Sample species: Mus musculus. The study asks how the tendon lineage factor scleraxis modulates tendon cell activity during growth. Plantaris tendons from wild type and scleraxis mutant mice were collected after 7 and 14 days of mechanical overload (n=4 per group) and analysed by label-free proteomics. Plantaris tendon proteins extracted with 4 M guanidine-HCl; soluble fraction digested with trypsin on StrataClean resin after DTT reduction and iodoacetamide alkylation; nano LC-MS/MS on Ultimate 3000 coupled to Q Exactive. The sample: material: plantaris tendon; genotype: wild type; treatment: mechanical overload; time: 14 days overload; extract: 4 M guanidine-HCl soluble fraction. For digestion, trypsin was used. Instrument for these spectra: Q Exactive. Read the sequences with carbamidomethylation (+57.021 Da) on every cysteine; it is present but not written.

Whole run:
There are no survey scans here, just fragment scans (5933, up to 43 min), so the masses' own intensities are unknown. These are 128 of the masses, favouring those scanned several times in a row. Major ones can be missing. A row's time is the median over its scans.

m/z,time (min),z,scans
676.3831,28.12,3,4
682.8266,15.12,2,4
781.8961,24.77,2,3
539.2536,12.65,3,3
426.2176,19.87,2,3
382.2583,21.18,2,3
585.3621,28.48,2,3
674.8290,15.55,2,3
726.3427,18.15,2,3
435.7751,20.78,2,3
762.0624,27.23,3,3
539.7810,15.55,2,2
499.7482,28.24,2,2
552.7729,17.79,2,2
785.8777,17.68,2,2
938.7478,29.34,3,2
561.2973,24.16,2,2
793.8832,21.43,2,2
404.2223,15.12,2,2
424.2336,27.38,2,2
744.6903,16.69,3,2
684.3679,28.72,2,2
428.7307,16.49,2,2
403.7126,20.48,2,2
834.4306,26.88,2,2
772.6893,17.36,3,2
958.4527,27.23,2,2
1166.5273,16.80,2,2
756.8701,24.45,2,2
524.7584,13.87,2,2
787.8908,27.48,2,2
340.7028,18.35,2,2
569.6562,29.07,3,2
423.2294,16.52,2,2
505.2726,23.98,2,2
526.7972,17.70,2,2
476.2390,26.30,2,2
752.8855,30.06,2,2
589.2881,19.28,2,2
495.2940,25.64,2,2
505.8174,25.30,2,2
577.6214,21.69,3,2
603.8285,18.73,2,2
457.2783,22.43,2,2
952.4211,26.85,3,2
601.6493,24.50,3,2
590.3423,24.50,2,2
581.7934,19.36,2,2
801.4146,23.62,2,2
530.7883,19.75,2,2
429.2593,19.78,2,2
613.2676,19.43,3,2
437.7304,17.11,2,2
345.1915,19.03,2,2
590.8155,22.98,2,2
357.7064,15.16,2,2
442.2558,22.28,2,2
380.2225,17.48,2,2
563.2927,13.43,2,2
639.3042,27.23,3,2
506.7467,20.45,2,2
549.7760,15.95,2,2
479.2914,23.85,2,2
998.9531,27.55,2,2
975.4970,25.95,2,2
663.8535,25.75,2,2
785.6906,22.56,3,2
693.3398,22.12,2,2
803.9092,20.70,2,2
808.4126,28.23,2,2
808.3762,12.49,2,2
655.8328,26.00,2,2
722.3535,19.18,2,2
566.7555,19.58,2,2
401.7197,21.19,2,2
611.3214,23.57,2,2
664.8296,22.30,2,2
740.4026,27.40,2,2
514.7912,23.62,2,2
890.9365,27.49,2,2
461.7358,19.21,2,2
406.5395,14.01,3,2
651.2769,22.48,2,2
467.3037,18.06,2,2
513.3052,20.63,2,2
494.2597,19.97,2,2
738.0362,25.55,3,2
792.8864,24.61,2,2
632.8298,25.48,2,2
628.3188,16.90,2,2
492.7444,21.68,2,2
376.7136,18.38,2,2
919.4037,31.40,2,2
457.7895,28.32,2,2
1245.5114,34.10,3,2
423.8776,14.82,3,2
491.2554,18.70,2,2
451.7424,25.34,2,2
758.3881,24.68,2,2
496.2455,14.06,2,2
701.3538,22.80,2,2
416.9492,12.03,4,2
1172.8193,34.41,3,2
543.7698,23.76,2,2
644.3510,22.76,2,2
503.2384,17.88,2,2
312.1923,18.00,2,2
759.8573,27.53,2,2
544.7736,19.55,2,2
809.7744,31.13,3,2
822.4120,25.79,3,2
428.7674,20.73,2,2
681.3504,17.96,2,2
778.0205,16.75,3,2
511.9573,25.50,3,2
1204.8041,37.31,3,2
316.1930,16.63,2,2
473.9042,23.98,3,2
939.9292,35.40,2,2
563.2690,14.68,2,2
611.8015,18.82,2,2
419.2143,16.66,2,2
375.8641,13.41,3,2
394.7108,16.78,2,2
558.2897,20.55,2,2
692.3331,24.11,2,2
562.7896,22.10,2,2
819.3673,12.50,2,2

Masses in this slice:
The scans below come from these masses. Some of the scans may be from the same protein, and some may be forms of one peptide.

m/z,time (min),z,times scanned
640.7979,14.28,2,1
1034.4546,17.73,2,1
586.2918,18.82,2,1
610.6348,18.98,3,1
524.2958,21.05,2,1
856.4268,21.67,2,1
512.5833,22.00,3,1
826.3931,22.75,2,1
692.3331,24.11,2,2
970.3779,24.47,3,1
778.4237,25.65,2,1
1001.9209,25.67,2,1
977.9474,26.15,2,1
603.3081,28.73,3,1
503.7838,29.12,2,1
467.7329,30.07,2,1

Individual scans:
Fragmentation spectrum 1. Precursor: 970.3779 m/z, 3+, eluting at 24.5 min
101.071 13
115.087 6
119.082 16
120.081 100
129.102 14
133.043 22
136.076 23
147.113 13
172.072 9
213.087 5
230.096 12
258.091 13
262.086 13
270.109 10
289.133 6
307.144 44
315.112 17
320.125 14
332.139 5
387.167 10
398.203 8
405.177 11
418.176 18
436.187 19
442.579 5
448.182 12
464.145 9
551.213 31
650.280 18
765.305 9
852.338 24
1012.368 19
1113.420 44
Identified fragments: 101.07 (immonium Q), 120.08 (immonium F), 129.10 (y1-H2O), 133.04 (immonium C(cam)), 136.08 (immonium Y), 147.11 (y1), 172.07 (int GN), 213.09 (int PD), 230.10 (int PC-CO), 258.09 (int PC), 262.09 (int TC), 270.11 (int PDG), 289.13 (y2-H2O), 307.14 (y2), 315.11 (int CGP), 320.13 (b3), 418.18 (y3-H2O), 436.19 (y3), 448.18 (b4), 464.15 (int TCSD), 551.21 (y4), 650.28 (y5), 765.31 (y6), 852.34 (y7), 1012.37 (y8), 1113.42 (y9)
Sequences that fit: {"DGFQCGPCPDGYTGNGITCSDVDECK": 0.90}

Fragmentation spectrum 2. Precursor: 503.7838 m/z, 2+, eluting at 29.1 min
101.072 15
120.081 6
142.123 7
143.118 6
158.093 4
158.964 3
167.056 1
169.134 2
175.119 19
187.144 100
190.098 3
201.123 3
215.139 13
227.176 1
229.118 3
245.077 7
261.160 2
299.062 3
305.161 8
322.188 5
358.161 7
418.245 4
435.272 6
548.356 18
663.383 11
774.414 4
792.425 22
Identified fragments: 120.08 (immonium F), 158.09 (y1-NH3), 175.12 (y1), 187.14 (a2), 201.12 (int DI-CO), 215.14 (b2), 227.18 (int IL), 229.12 (int DI), 245.08 (int ED), 261.16 (int LF), 305.16 (y2-NH3), 322.19 (y2), 358.16 (int LED), 418.25 (y3-NH3), 435.27 (y3), 548.36 (y4), 663.38 (y5), 774.41 (y6-H2O), 792.43 (y6)
Sequences that fit: {"TLEDILFR": 0.99}

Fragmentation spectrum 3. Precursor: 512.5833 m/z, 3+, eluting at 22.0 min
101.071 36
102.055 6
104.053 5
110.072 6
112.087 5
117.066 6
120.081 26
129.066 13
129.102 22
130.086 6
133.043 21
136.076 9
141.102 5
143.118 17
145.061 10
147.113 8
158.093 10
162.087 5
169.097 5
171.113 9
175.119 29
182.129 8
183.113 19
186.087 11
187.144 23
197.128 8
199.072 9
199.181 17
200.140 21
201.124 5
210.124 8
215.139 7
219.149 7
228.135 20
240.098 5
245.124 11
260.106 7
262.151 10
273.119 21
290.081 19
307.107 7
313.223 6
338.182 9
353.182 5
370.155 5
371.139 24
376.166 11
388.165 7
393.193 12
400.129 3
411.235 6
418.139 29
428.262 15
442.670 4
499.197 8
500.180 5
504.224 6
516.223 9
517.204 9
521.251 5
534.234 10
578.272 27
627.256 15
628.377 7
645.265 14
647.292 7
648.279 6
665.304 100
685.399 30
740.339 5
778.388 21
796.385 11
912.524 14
Identified fragments: 101.07 (a1), 102.06 (immonium E), 104.05 (immonium M), 112.09 (immonium R-NH3), 117.07 (int SG-CO), 133.04 (immonium C(cam)), 145.06 (int SG), 158.09 (y1-NH3), 175.12 (y1), 183.11 (int IS-H2O), 186.09 (int GQ), 200.14 (a2), 201.12 (int IS), 210.12 (b2-H2O), 228.14 (b2), 245.12 (y2-NH3), 260.11 (int VC), 262.15 (y2), 273.12 (int SGQ), 290.08 (int CE), 370.16 (b3-H2O), 371.14 (b3-NH3), 376.17 (y3-NH3), 388.17 (b3), 393.19 (y3), 400.13 (int CEQ-H2O), 418.14 (int CEQ), 499.20 (b4-H2O), 500.18 (b4-NH3), 504.22 (y4-NH3), 517.20 (b4), 521.25 (y4), 578.27 (y5), 627.26 (b5-H2O), 645.27 (b5), 647.29 (y6-H2O), 648.28 (y6-NH3), 665.30 (y6), 740.34 (b6-H2O), 778.39 (y7)
Sequences that fit: {"QVCEQLISGQMSR": 0.99}

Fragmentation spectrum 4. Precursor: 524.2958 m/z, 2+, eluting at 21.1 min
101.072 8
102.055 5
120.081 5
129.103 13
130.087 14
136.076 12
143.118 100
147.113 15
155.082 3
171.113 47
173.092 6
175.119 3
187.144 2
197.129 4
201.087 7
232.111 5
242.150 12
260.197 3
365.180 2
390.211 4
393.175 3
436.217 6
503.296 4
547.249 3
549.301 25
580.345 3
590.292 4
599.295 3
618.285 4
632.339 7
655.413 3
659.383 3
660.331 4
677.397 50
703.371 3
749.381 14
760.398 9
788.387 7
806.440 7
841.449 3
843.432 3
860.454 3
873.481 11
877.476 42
Identified fragments: 101.07 (immonium Q), 129.10 (y1-H2O), 130.09 (y1-NH3), 143.12 (a2), 147.11 (y1), 155.08 (int PG), 171.11 (b2), 242.15 (b3), 260.20 (y2), 365.18 (a4), 393.18 (b4), 547.25 (b6), 632.34 (a7), 655.41 (y6), 660.33 (b7), 760.40 (a8), 788.39 (b8), 806.44 (y7), 860.45 (y8-NH3), 877.48 (y8)
Sequences that fit: {"AVAEPGIQLK + a sodium ion in place of a proton (+21.982 Da) (site open)": 0.90}

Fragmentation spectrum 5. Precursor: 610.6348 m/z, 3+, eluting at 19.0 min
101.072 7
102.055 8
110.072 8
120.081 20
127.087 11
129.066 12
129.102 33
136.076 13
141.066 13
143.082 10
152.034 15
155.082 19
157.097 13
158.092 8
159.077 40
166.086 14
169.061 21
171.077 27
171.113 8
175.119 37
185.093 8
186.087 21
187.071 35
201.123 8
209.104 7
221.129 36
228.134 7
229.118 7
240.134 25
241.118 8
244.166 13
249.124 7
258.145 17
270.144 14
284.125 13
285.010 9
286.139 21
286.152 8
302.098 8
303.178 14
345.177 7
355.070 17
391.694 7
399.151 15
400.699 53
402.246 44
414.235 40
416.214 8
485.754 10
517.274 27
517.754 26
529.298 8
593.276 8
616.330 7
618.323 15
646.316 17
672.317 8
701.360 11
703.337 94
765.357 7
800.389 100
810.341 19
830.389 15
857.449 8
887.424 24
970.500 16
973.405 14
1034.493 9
Identified fragments: 101.07 (immonium Q), 102.06 (immonium E), 127.09 (int PG-CO), 155.08 (int PG), 157.10 (int SP-CO), 158.09 (y1-NH3), 159.08 (a2), 169.06 (b2-H2O), 171.11 (int AV), 175.12 (y1), 185.09 (int SP), 187.07 (b2), 201.12 (int LS), 228.13 (int VQ), 229.12 (int VE), 258.15 (a3), 284.13 (int PGE), 286.14 (b3), 286.15 (y2-NH3), 302.10 (int GED), 303.18 (y2), 345.18 (int KES), 391.69 (y7-H2O^2), 399.15 (int PGED), 400.70 (y7^2), 402.25 (y3), 416.21 (int KESA), 517.27 (y4), 646.32 (y5), 672.32 (b6), 703.34 (y6), 800.39 (y7), 830.39 (b8), 887.42 (y8)
Sequences that fit: {"DAVEKESALSPGEDVQR": 0.99}

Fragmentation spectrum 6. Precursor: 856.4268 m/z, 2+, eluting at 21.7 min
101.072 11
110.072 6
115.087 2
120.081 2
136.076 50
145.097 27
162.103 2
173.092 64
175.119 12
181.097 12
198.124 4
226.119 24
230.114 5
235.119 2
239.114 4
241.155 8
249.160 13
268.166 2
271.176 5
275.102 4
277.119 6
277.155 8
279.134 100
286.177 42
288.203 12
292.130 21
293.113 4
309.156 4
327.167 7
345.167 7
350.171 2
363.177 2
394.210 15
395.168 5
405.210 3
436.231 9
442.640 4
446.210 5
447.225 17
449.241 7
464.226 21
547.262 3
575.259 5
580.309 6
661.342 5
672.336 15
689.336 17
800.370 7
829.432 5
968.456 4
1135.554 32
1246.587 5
Identified fragments: 101.07 (immonium Q), 110.07 (immonium H), 136.08 (immonium Y), 145.10 (a2), 173.09 (b2), 198.12 (int QP-CO), 226.12 (int QP), 230.11 (int QT), 235.12 (int HP), 239.11 (int TH), 249.16 (int IY-CO), 268.17 (b3-H2O), 277.16 (int IY), 279.13 (y2), 286.18 (b3), 292.13 (int YQ), 309.16 (int PQT-H2O), 327.17 (int PQT), 350.17 (y3), 363.18 (int HPQ), 394.21 (int PQPA), 447.23 (y4), 449.24 (b4), 464.23 (int PQTH), 672.34 (y6), 689.34 (int PQTHPQ), 1135.55 (y10), 1246.59 (y11-NH3)
Sequences that fit: {"TAIYQPQTHPQPAPY": 0.99}

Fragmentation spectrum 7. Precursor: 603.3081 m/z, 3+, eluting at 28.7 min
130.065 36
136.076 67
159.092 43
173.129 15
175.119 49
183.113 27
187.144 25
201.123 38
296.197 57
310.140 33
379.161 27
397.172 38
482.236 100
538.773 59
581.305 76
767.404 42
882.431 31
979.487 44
Identified fragments: 136.08 (immonium Y), 159.09 (immonium W), 173.13 (a2), 175.12 (y1), 183.11 (b2-H2O), 201.12 (b2), 296.20 (b3-H2O), 310.14 (int PPD), 397.17 (int PPDS), 482.24 (y4), 538.77 (y10^2), 581.31 (y5), 767.40 (y7), 882.43 (y8), 979.49 (y9)
Sequences that fit: {"VTIMWTPPDSVVSGYR": 0.99}

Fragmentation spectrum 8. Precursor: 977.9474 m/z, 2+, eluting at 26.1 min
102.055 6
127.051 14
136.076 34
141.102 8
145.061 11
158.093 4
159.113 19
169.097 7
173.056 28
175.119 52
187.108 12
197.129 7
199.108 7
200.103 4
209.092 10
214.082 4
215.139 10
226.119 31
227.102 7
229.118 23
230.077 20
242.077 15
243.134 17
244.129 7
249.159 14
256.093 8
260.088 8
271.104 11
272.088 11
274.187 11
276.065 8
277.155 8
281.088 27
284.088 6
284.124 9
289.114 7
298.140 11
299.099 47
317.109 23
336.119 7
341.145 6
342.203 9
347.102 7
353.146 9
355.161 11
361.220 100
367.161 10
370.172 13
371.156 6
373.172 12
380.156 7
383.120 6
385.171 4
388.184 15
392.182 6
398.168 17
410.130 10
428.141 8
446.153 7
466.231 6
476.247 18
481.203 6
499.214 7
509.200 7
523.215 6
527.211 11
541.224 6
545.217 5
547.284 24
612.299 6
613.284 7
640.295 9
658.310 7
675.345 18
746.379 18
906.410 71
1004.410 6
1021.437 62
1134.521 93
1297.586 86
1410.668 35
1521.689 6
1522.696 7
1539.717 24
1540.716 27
Identified fragments: 102.06 (immonium E), 136.08 (immonium Y), 145.06 (a2), 158.09 (y1-NH3), 159.11 (int SV-CO), 169.10 (int SV-H2O), 173.06 (b2), 175.12 (y1), 187.11 (int SV), 200.10 (int AQ), 215.14 (int EL-CO), 226.12 (int GSV-H2O), 229.12 (int VE), 230.08 (b3), 242.08 (int DGS-H2O), 243.13 (int EL), 244.13 (int GSV), 249.16 (int LY-CO), 260.09 (int DGS), 274.19 (y2), 276.07 (int DC), 277.16 (int LY), 289.11 (a4), 299.10 (b4-H2O), 317.11 (b4), 342.20 (int VEL), 347.10 (int DCA), 361.22 (y3), 373.17 (int GSVE), 392.18 (int YLD), 398.17 (b5-H2O), 476.25 (y4), 527.21 (b6-H2O), 545.22 (b6), 547.28 (y5), 640.30 (b7-H2O), 658.31 (b7), 675.35 (y6), 746.38 (y7), 906.41 (y8), 1004.41 (y9-NH3), 1021.44 (y9), 1134.52 (y10), 1297.59 (y11), 1410.67 (y12), 1521.69 (y13-H2O), 1522.70 (y13-NH3), 1539.72 (y13), 1540.72 (y13 isotope)
Sequences that fit: {"GDGSVELYLDCAQADSVR": 0.99}

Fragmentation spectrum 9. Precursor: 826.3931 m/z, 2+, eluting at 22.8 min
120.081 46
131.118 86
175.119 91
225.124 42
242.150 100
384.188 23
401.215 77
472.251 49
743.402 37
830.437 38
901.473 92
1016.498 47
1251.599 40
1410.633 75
Identified fragments: 120.08 (immonium F), 175.12 (y1), 225.12 (b2-NH3), 242.15 (b2), 384.19 (y3-NH3), 401.22 (y3), 472.25 (y4), 743.40 (y7), 830.44 (y8), 901.47 (y9), 1016.50 (y10), 1410.63 (y13)
Sequences that fit: {"IQCSFDASGTLAPER": 0.99}

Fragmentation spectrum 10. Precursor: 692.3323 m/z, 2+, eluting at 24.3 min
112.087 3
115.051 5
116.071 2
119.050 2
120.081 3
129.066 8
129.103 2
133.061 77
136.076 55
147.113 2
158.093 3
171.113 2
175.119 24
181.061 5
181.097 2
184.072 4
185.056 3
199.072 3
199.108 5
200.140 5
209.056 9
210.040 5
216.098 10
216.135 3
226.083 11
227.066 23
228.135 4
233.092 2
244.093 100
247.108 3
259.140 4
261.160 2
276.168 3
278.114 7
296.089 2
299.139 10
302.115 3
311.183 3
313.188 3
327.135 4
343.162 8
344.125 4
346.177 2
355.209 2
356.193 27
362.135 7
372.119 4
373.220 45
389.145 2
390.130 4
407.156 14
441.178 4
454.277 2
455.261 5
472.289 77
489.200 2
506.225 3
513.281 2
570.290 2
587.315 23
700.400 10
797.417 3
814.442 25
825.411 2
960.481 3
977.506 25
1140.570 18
Identified fragments: 112.09 (immonium R-NH3), 136.08 (immonium Y), 158.09 (y1-NH3), 171.11 (int PT-CO), 175.12 (y1), 181.10 (int PT-H2O), 199.11 (int PT), 200.14 (int NI-CO), 216.10 (a2), 226.08 (b2-H2O), 227.07 (b2-NH3), 228.14 (int NI), 244.09 (b2), 259.14 (y2-NH3), 276.17 (y2), 278.11 (int YN), 299.14 (int YY-CO), 327.14 (int YY), 343.16 (int NID), 355.21 (y3-H2O), 356.19 (y3-NH3), 373.22 (y3), 389.15 (b3-H2O), 390.13 (b3-NH3), 407.16 (b3), 441.18 (int YYN), 454.28 (y4-H2O), 455.26 (y4-NH3), 472.29 (y4), 506.23 (int YNID), 570.29 (y5-NH3), 587.32 (y5), 700.40 (y6), 797.42 (y7-NH3), 814.44 (y7), 960.48 (y8-NH3), 977.51 (y8), 1140.57 (y9)
Sequences that fit: {"DQYYNIDVPTR": 0.99}

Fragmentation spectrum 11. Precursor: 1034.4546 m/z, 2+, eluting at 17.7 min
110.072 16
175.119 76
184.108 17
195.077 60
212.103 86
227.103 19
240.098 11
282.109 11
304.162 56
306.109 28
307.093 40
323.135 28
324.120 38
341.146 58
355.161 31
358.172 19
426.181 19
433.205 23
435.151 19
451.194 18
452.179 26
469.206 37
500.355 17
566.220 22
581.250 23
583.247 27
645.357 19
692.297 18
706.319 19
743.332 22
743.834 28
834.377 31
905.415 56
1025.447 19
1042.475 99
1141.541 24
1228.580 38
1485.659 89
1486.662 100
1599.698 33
Identified fragments: 110.07 (immonium H), 175.12 (y1), 184.11 (a2), 195.08 (b2-NH3), 212.10 (b2), 227.10 (int PE), 304.16 (y2), 323.14 (b3-H2O), 324.12 (b3-NH3), 341.15 (b3), 355.16 (int PEQ), 433.21 (y3), 451.19 (b4-H2O), 452.18 (b4-NH3), 469.21 (b4), 566.22 (b5-NH3), 581.25 (int PCSVH), 583.25 (b5), 706.32 (y5), 743.33 (y12^2), 743.83 (y12^2 isotope), 834.38 (y6), 905.42 (y7), 1025.45 (precursor-H2O^2), 1042.48 (y8), 1141.54 (y9), 1228.58 (y10), 1485.66 (y12), 1486.66 (y12 isotope), 1599.70 (y13)
Sequences that fit: {"NPEQNPCSVHAQCIEER": 0.99}

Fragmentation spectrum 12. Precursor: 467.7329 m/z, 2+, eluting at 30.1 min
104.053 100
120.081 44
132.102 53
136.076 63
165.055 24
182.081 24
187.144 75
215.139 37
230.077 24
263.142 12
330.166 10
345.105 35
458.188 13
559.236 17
Identified fragments: 104.05 (immonium M), 132.10 (y1), 187.14 (a2), 215.14 (b2), 230.08 (int DN), 263.14 (y2), 330.17 (b3), 345.11 (int DND), 458.19 (int LDND), 559.24 (b5)
Sequences that fit: {"TLDNDIML": 0.99}

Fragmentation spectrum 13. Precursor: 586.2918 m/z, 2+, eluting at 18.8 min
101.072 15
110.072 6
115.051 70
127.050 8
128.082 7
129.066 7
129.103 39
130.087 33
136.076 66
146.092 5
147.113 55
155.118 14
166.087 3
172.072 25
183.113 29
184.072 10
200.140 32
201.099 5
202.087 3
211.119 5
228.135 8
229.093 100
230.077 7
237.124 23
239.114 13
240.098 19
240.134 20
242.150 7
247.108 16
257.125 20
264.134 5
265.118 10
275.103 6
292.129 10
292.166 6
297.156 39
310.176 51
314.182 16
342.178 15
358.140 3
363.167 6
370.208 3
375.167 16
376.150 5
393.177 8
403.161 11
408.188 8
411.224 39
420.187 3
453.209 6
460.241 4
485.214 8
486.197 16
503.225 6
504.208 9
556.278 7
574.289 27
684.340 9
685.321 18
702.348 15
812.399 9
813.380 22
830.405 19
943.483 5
Identified fragments: 101.07 (immonium Q), 115.05 (b2), 129.10 (y1-H2O), 130.09 (y1-NH3), 136.08 (immonium Y), 147.11 (y1), 172.07 (int GN), 200.14 (int NI-CO), 201.10 (a3), 228.14 (int NI), 229.09 (b3), 237.12 (int YT-CO), 242.15 (int IQ), 247.11 (int YT-H2O), 257.13 (int QQ), 264.13 (int QY-CO), 265.12 (int YT), 292.13 (int QY), 292.17 (y2-H2O), 310.18 (y2), 314.18 (a4), 342.18 (b4), 370.21 (int IQQ), 375.17 (int QYT-H2O), 393.18 (int QYT), 411.22 (y3), 420.19 (int QQY), 453.21 (b5-NH3), 556.28 (y4-H2O), 574.29 (y4), 684.34 (y5-H2O), 685.32 (y5-NH3), 702.35 (y5), 812.40 (y6-H2O), 813.38 (y6-NH3), 830.41 (y6), 943.48 (y7)
Sequences that fit: {"GGNIQQYTYK": 0.99}

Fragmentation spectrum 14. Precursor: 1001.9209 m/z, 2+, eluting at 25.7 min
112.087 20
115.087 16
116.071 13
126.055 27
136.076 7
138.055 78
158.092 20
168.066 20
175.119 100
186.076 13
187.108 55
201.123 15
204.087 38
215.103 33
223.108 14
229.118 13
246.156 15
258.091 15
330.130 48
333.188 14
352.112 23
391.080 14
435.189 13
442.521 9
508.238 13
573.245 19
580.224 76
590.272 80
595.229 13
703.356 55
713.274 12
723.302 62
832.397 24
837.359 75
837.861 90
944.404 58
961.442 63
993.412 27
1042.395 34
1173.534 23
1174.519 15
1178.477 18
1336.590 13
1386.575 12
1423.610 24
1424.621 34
Identified fragments: 112.09 (immonium R-NH3), 136.08 (immonium Y), 158.09 (y1-NH3), 175.12 (y1), 187.11 (a2), 201.12 (int DI-CO), 215.10 (b2), 229.12 (int DI), 246.16 (y2), 258.09 (int PC), 330.13 (b3), 333.19 (y3), 573.25 (y5-NH3), 580.22 (b5), 590.27 (y5), 703.36 (y6), 832.40 (y7), 837.36 (y14^2), 837.86 (y14^2 isotope), 944.40 (y16^2), 961.44 (y8), 993.41 (precursor-NH3^2), 1042.40 (b9), 1336.59 (y11), 1423.61 (y12), 1424.62 (y12 isotope)
Sequences that fit: {"DVDIDSYPDEELPCSAR, carrying a sodium ion in place of a proton (+21.982 Da) at an undetermined site": 0.90}

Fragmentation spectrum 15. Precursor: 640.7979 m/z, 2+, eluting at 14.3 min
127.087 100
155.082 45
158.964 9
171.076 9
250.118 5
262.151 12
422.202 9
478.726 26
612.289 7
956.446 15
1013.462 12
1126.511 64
Identified fragments: 127.09 (a2), 155.08 (b2), 171.08 (int P(ox)G), 250.12 (b3-H2O), 262.15 (y2), 422.20 (y8^2), 478.73 (y9^2), 612.29 (y12^2), 956.45 (y9), 1013.46 (y10), 1126.51 (y11)
Sequences that fit: {"GPP(ox)GP(ox)P(ox)GPQGESR": 0.60, "GPP(ox)GPP(ox)GP(ox)QGESR": 0.10, "something else": 0.30}
Too few site-determining ions to place the modification firmly.

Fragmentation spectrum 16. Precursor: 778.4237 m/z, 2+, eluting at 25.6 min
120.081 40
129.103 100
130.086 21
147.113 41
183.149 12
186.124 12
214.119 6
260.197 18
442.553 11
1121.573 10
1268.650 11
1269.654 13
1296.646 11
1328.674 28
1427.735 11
Identified fragments: 120.08 (immonium F), 129.10 (y1-H2O), 130.09 (y1-NH3), 147.11 (y1), 260.20 (y2), 1268.65 (a11), 1269.65 (a11 isotope), 1296.65 (b11), 1328.67 (y11), 1427.74 (y12)
Sequences that fit: {"KVESLQEEIAFLK + a sodium ion in place of a proton (+21.982 Da) (site open)": 0.40, "something else": 0.60}

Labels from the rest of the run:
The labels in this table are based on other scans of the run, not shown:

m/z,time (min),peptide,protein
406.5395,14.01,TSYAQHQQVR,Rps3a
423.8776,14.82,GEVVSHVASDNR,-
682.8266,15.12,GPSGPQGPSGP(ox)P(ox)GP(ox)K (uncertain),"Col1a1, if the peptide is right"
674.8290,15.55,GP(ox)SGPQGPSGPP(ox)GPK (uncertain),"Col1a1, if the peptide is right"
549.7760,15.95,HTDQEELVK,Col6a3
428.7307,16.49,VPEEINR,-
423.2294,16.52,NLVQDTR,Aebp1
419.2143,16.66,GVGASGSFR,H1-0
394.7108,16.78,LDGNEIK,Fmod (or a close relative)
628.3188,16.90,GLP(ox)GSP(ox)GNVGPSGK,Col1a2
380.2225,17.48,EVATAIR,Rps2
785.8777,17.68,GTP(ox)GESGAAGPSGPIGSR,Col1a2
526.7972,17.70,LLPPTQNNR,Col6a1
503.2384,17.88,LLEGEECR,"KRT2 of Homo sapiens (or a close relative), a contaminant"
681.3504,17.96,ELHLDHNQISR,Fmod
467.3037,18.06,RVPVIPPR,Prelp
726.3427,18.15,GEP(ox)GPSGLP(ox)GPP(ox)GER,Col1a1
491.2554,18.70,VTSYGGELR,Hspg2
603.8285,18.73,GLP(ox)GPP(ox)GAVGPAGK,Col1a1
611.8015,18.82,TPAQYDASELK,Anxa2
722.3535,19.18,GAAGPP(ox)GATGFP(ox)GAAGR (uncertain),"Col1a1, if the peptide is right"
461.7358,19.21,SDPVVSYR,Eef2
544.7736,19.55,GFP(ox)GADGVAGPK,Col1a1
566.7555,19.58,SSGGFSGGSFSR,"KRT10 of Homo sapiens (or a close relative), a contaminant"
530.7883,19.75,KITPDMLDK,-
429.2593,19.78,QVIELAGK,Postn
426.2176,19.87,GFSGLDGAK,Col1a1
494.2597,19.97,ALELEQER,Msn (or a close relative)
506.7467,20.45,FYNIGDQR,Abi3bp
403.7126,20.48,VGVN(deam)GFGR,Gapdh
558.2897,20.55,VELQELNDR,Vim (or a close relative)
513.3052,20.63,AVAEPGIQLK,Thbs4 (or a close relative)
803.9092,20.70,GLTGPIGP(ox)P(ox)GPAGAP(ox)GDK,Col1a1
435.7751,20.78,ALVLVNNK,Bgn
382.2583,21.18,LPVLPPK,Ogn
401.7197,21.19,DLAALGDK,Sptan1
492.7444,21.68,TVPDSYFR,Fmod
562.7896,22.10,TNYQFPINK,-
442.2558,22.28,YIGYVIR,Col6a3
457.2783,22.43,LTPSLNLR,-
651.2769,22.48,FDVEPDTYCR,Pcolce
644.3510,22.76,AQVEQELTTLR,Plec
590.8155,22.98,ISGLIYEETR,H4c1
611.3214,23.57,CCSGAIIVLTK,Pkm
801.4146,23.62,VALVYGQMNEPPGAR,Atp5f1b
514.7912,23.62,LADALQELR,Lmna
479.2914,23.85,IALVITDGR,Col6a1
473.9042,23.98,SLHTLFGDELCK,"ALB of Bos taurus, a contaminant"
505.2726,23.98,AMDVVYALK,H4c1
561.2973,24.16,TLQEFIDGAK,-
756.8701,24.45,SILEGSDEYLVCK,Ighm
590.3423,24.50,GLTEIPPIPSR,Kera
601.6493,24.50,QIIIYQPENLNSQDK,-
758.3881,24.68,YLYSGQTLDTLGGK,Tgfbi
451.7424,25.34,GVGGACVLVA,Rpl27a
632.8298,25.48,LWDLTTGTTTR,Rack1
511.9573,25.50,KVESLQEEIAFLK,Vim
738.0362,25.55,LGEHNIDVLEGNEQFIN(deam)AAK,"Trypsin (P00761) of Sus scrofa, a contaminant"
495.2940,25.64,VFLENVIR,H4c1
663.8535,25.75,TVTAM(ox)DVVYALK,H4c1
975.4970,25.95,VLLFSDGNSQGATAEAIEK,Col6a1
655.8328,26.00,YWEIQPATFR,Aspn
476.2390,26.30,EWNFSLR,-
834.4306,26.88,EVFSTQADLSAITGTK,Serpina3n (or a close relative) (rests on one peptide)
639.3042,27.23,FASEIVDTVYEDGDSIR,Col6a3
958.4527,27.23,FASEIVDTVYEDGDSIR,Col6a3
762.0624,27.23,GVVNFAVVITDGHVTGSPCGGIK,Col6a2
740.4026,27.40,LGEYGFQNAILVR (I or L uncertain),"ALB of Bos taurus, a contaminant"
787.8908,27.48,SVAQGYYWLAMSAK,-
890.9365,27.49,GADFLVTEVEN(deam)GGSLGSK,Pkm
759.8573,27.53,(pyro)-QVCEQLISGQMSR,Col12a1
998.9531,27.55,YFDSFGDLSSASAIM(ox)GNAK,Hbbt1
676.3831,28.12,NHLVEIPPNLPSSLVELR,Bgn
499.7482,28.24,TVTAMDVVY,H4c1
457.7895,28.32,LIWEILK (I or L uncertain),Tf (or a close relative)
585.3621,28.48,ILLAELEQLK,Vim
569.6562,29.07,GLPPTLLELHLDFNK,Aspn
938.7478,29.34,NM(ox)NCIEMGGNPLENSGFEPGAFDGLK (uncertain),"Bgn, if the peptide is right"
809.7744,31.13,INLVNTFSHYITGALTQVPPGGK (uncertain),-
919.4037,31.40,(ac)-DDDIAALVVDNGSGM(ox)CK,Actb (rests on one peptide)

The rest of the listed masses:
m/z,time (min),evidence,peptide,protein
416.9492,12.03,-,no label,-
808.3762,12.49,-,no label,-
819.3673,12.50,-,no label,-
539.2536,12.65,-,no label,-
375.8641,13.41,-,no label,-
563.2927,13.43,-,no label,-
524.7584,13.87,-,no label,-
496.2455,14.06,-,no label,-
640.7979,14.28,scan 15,GPP(ox)GP(ox)P(ox)GPQGESR (uncertain),"Col12a1, if the peptide is right"
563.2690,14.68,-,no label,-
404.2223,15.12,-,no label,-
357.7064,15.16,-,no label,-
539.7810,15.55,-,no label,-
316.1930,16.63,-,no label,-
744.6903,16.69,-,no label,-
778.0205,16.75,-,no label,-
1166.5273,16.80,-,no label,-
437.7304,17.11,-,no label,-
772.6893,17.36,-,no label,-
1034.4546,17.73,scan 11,NPEQNPCSVHAQCIEER,Thbs4
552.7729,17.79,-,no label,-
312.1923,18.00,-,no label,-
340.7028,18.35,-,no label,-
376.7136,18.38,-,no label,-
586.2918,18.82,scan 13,GGNIQQYTYK,Prg4
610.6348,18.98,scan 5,DAVEKESALSPGEDVQR,Pcolce
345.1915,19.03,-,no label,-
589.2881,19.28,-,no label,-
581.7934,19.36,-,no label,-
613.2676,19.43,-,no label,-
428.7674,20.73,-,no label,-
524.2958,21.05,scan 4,"AVAEPGIQLK, carrying a sodium ion in place of a proton (+21.982 Da) at an undetermined site",Thbs4 (or a close relative)
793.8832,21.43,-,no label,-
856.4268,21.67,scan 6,TAIYQPQTHPQPAPY,Fn1
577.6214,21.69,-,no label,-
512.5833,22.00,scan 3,QVCEQLISGQMSR,Col12a1
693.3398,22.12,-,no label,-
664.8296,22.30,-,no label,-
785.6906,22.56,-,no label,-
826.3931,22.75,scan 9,IQCSFDASGTLAPER,Olfml3
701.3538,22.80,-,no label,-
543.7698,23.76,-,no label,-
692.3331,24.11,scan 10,DQYYNIDVPTR,Prg4
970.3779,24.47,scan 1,DGFQCGPCPDGYTGNGITCSDVDECK,Thbs4
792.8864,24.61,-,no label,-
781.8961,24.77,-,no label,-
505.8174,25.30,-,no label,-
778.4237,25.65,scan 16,KVESLQEEIAFLK + a sodium ion in place of a proton (+21.982 Da) (site open) (only a guess),"Vim, if the peptide is right"
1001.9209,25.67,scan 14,"DVDIDSYPDEELPCSAR plus a sodium ion in place of a proton (+21.982 Da), site not determined",Thbs4
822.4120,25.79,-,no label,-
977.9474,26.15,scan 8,GDGSVELYLDCAQADSVR,Thbs4
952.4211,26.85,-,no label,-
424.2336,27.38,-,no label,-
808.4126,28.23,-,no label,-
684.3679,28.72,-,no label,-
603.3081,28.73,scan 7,VTIMWTPPDSVVSGYR,Fn1
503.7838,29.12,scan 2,TLEDILFR,Fgg
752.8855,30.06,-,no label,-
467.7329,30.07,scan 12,TLDNDIML,"Trypsin (P00761) of Sus scrofa, a contaminant"
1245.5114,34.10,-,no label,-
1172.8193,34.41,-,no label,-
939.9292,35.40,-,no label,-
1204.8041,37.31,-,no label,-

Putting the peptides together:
- Scans 1, 4, 8, 11 and 14: 5 peptides of Thrombospondin-4 (Thbs4, Q9Z1T2). These scans cover residues 139-156, 308-333, 428-444, 466-482 and 830-839 of its 963 residues. 1 of the peptides could also come from a close relative.
- Scans 6 and 7: 2 peptides of Fibronectin (Fn1, P11276). These scans cover residues 291-305 and 922-937 of its 2477 residues.
- Scans 10 and 13: 2 peptides of Proteoglycan 4 (Prg4, Q9JM99). These scans cover residues 914-923 and 1023-1033 of its 1054 residues.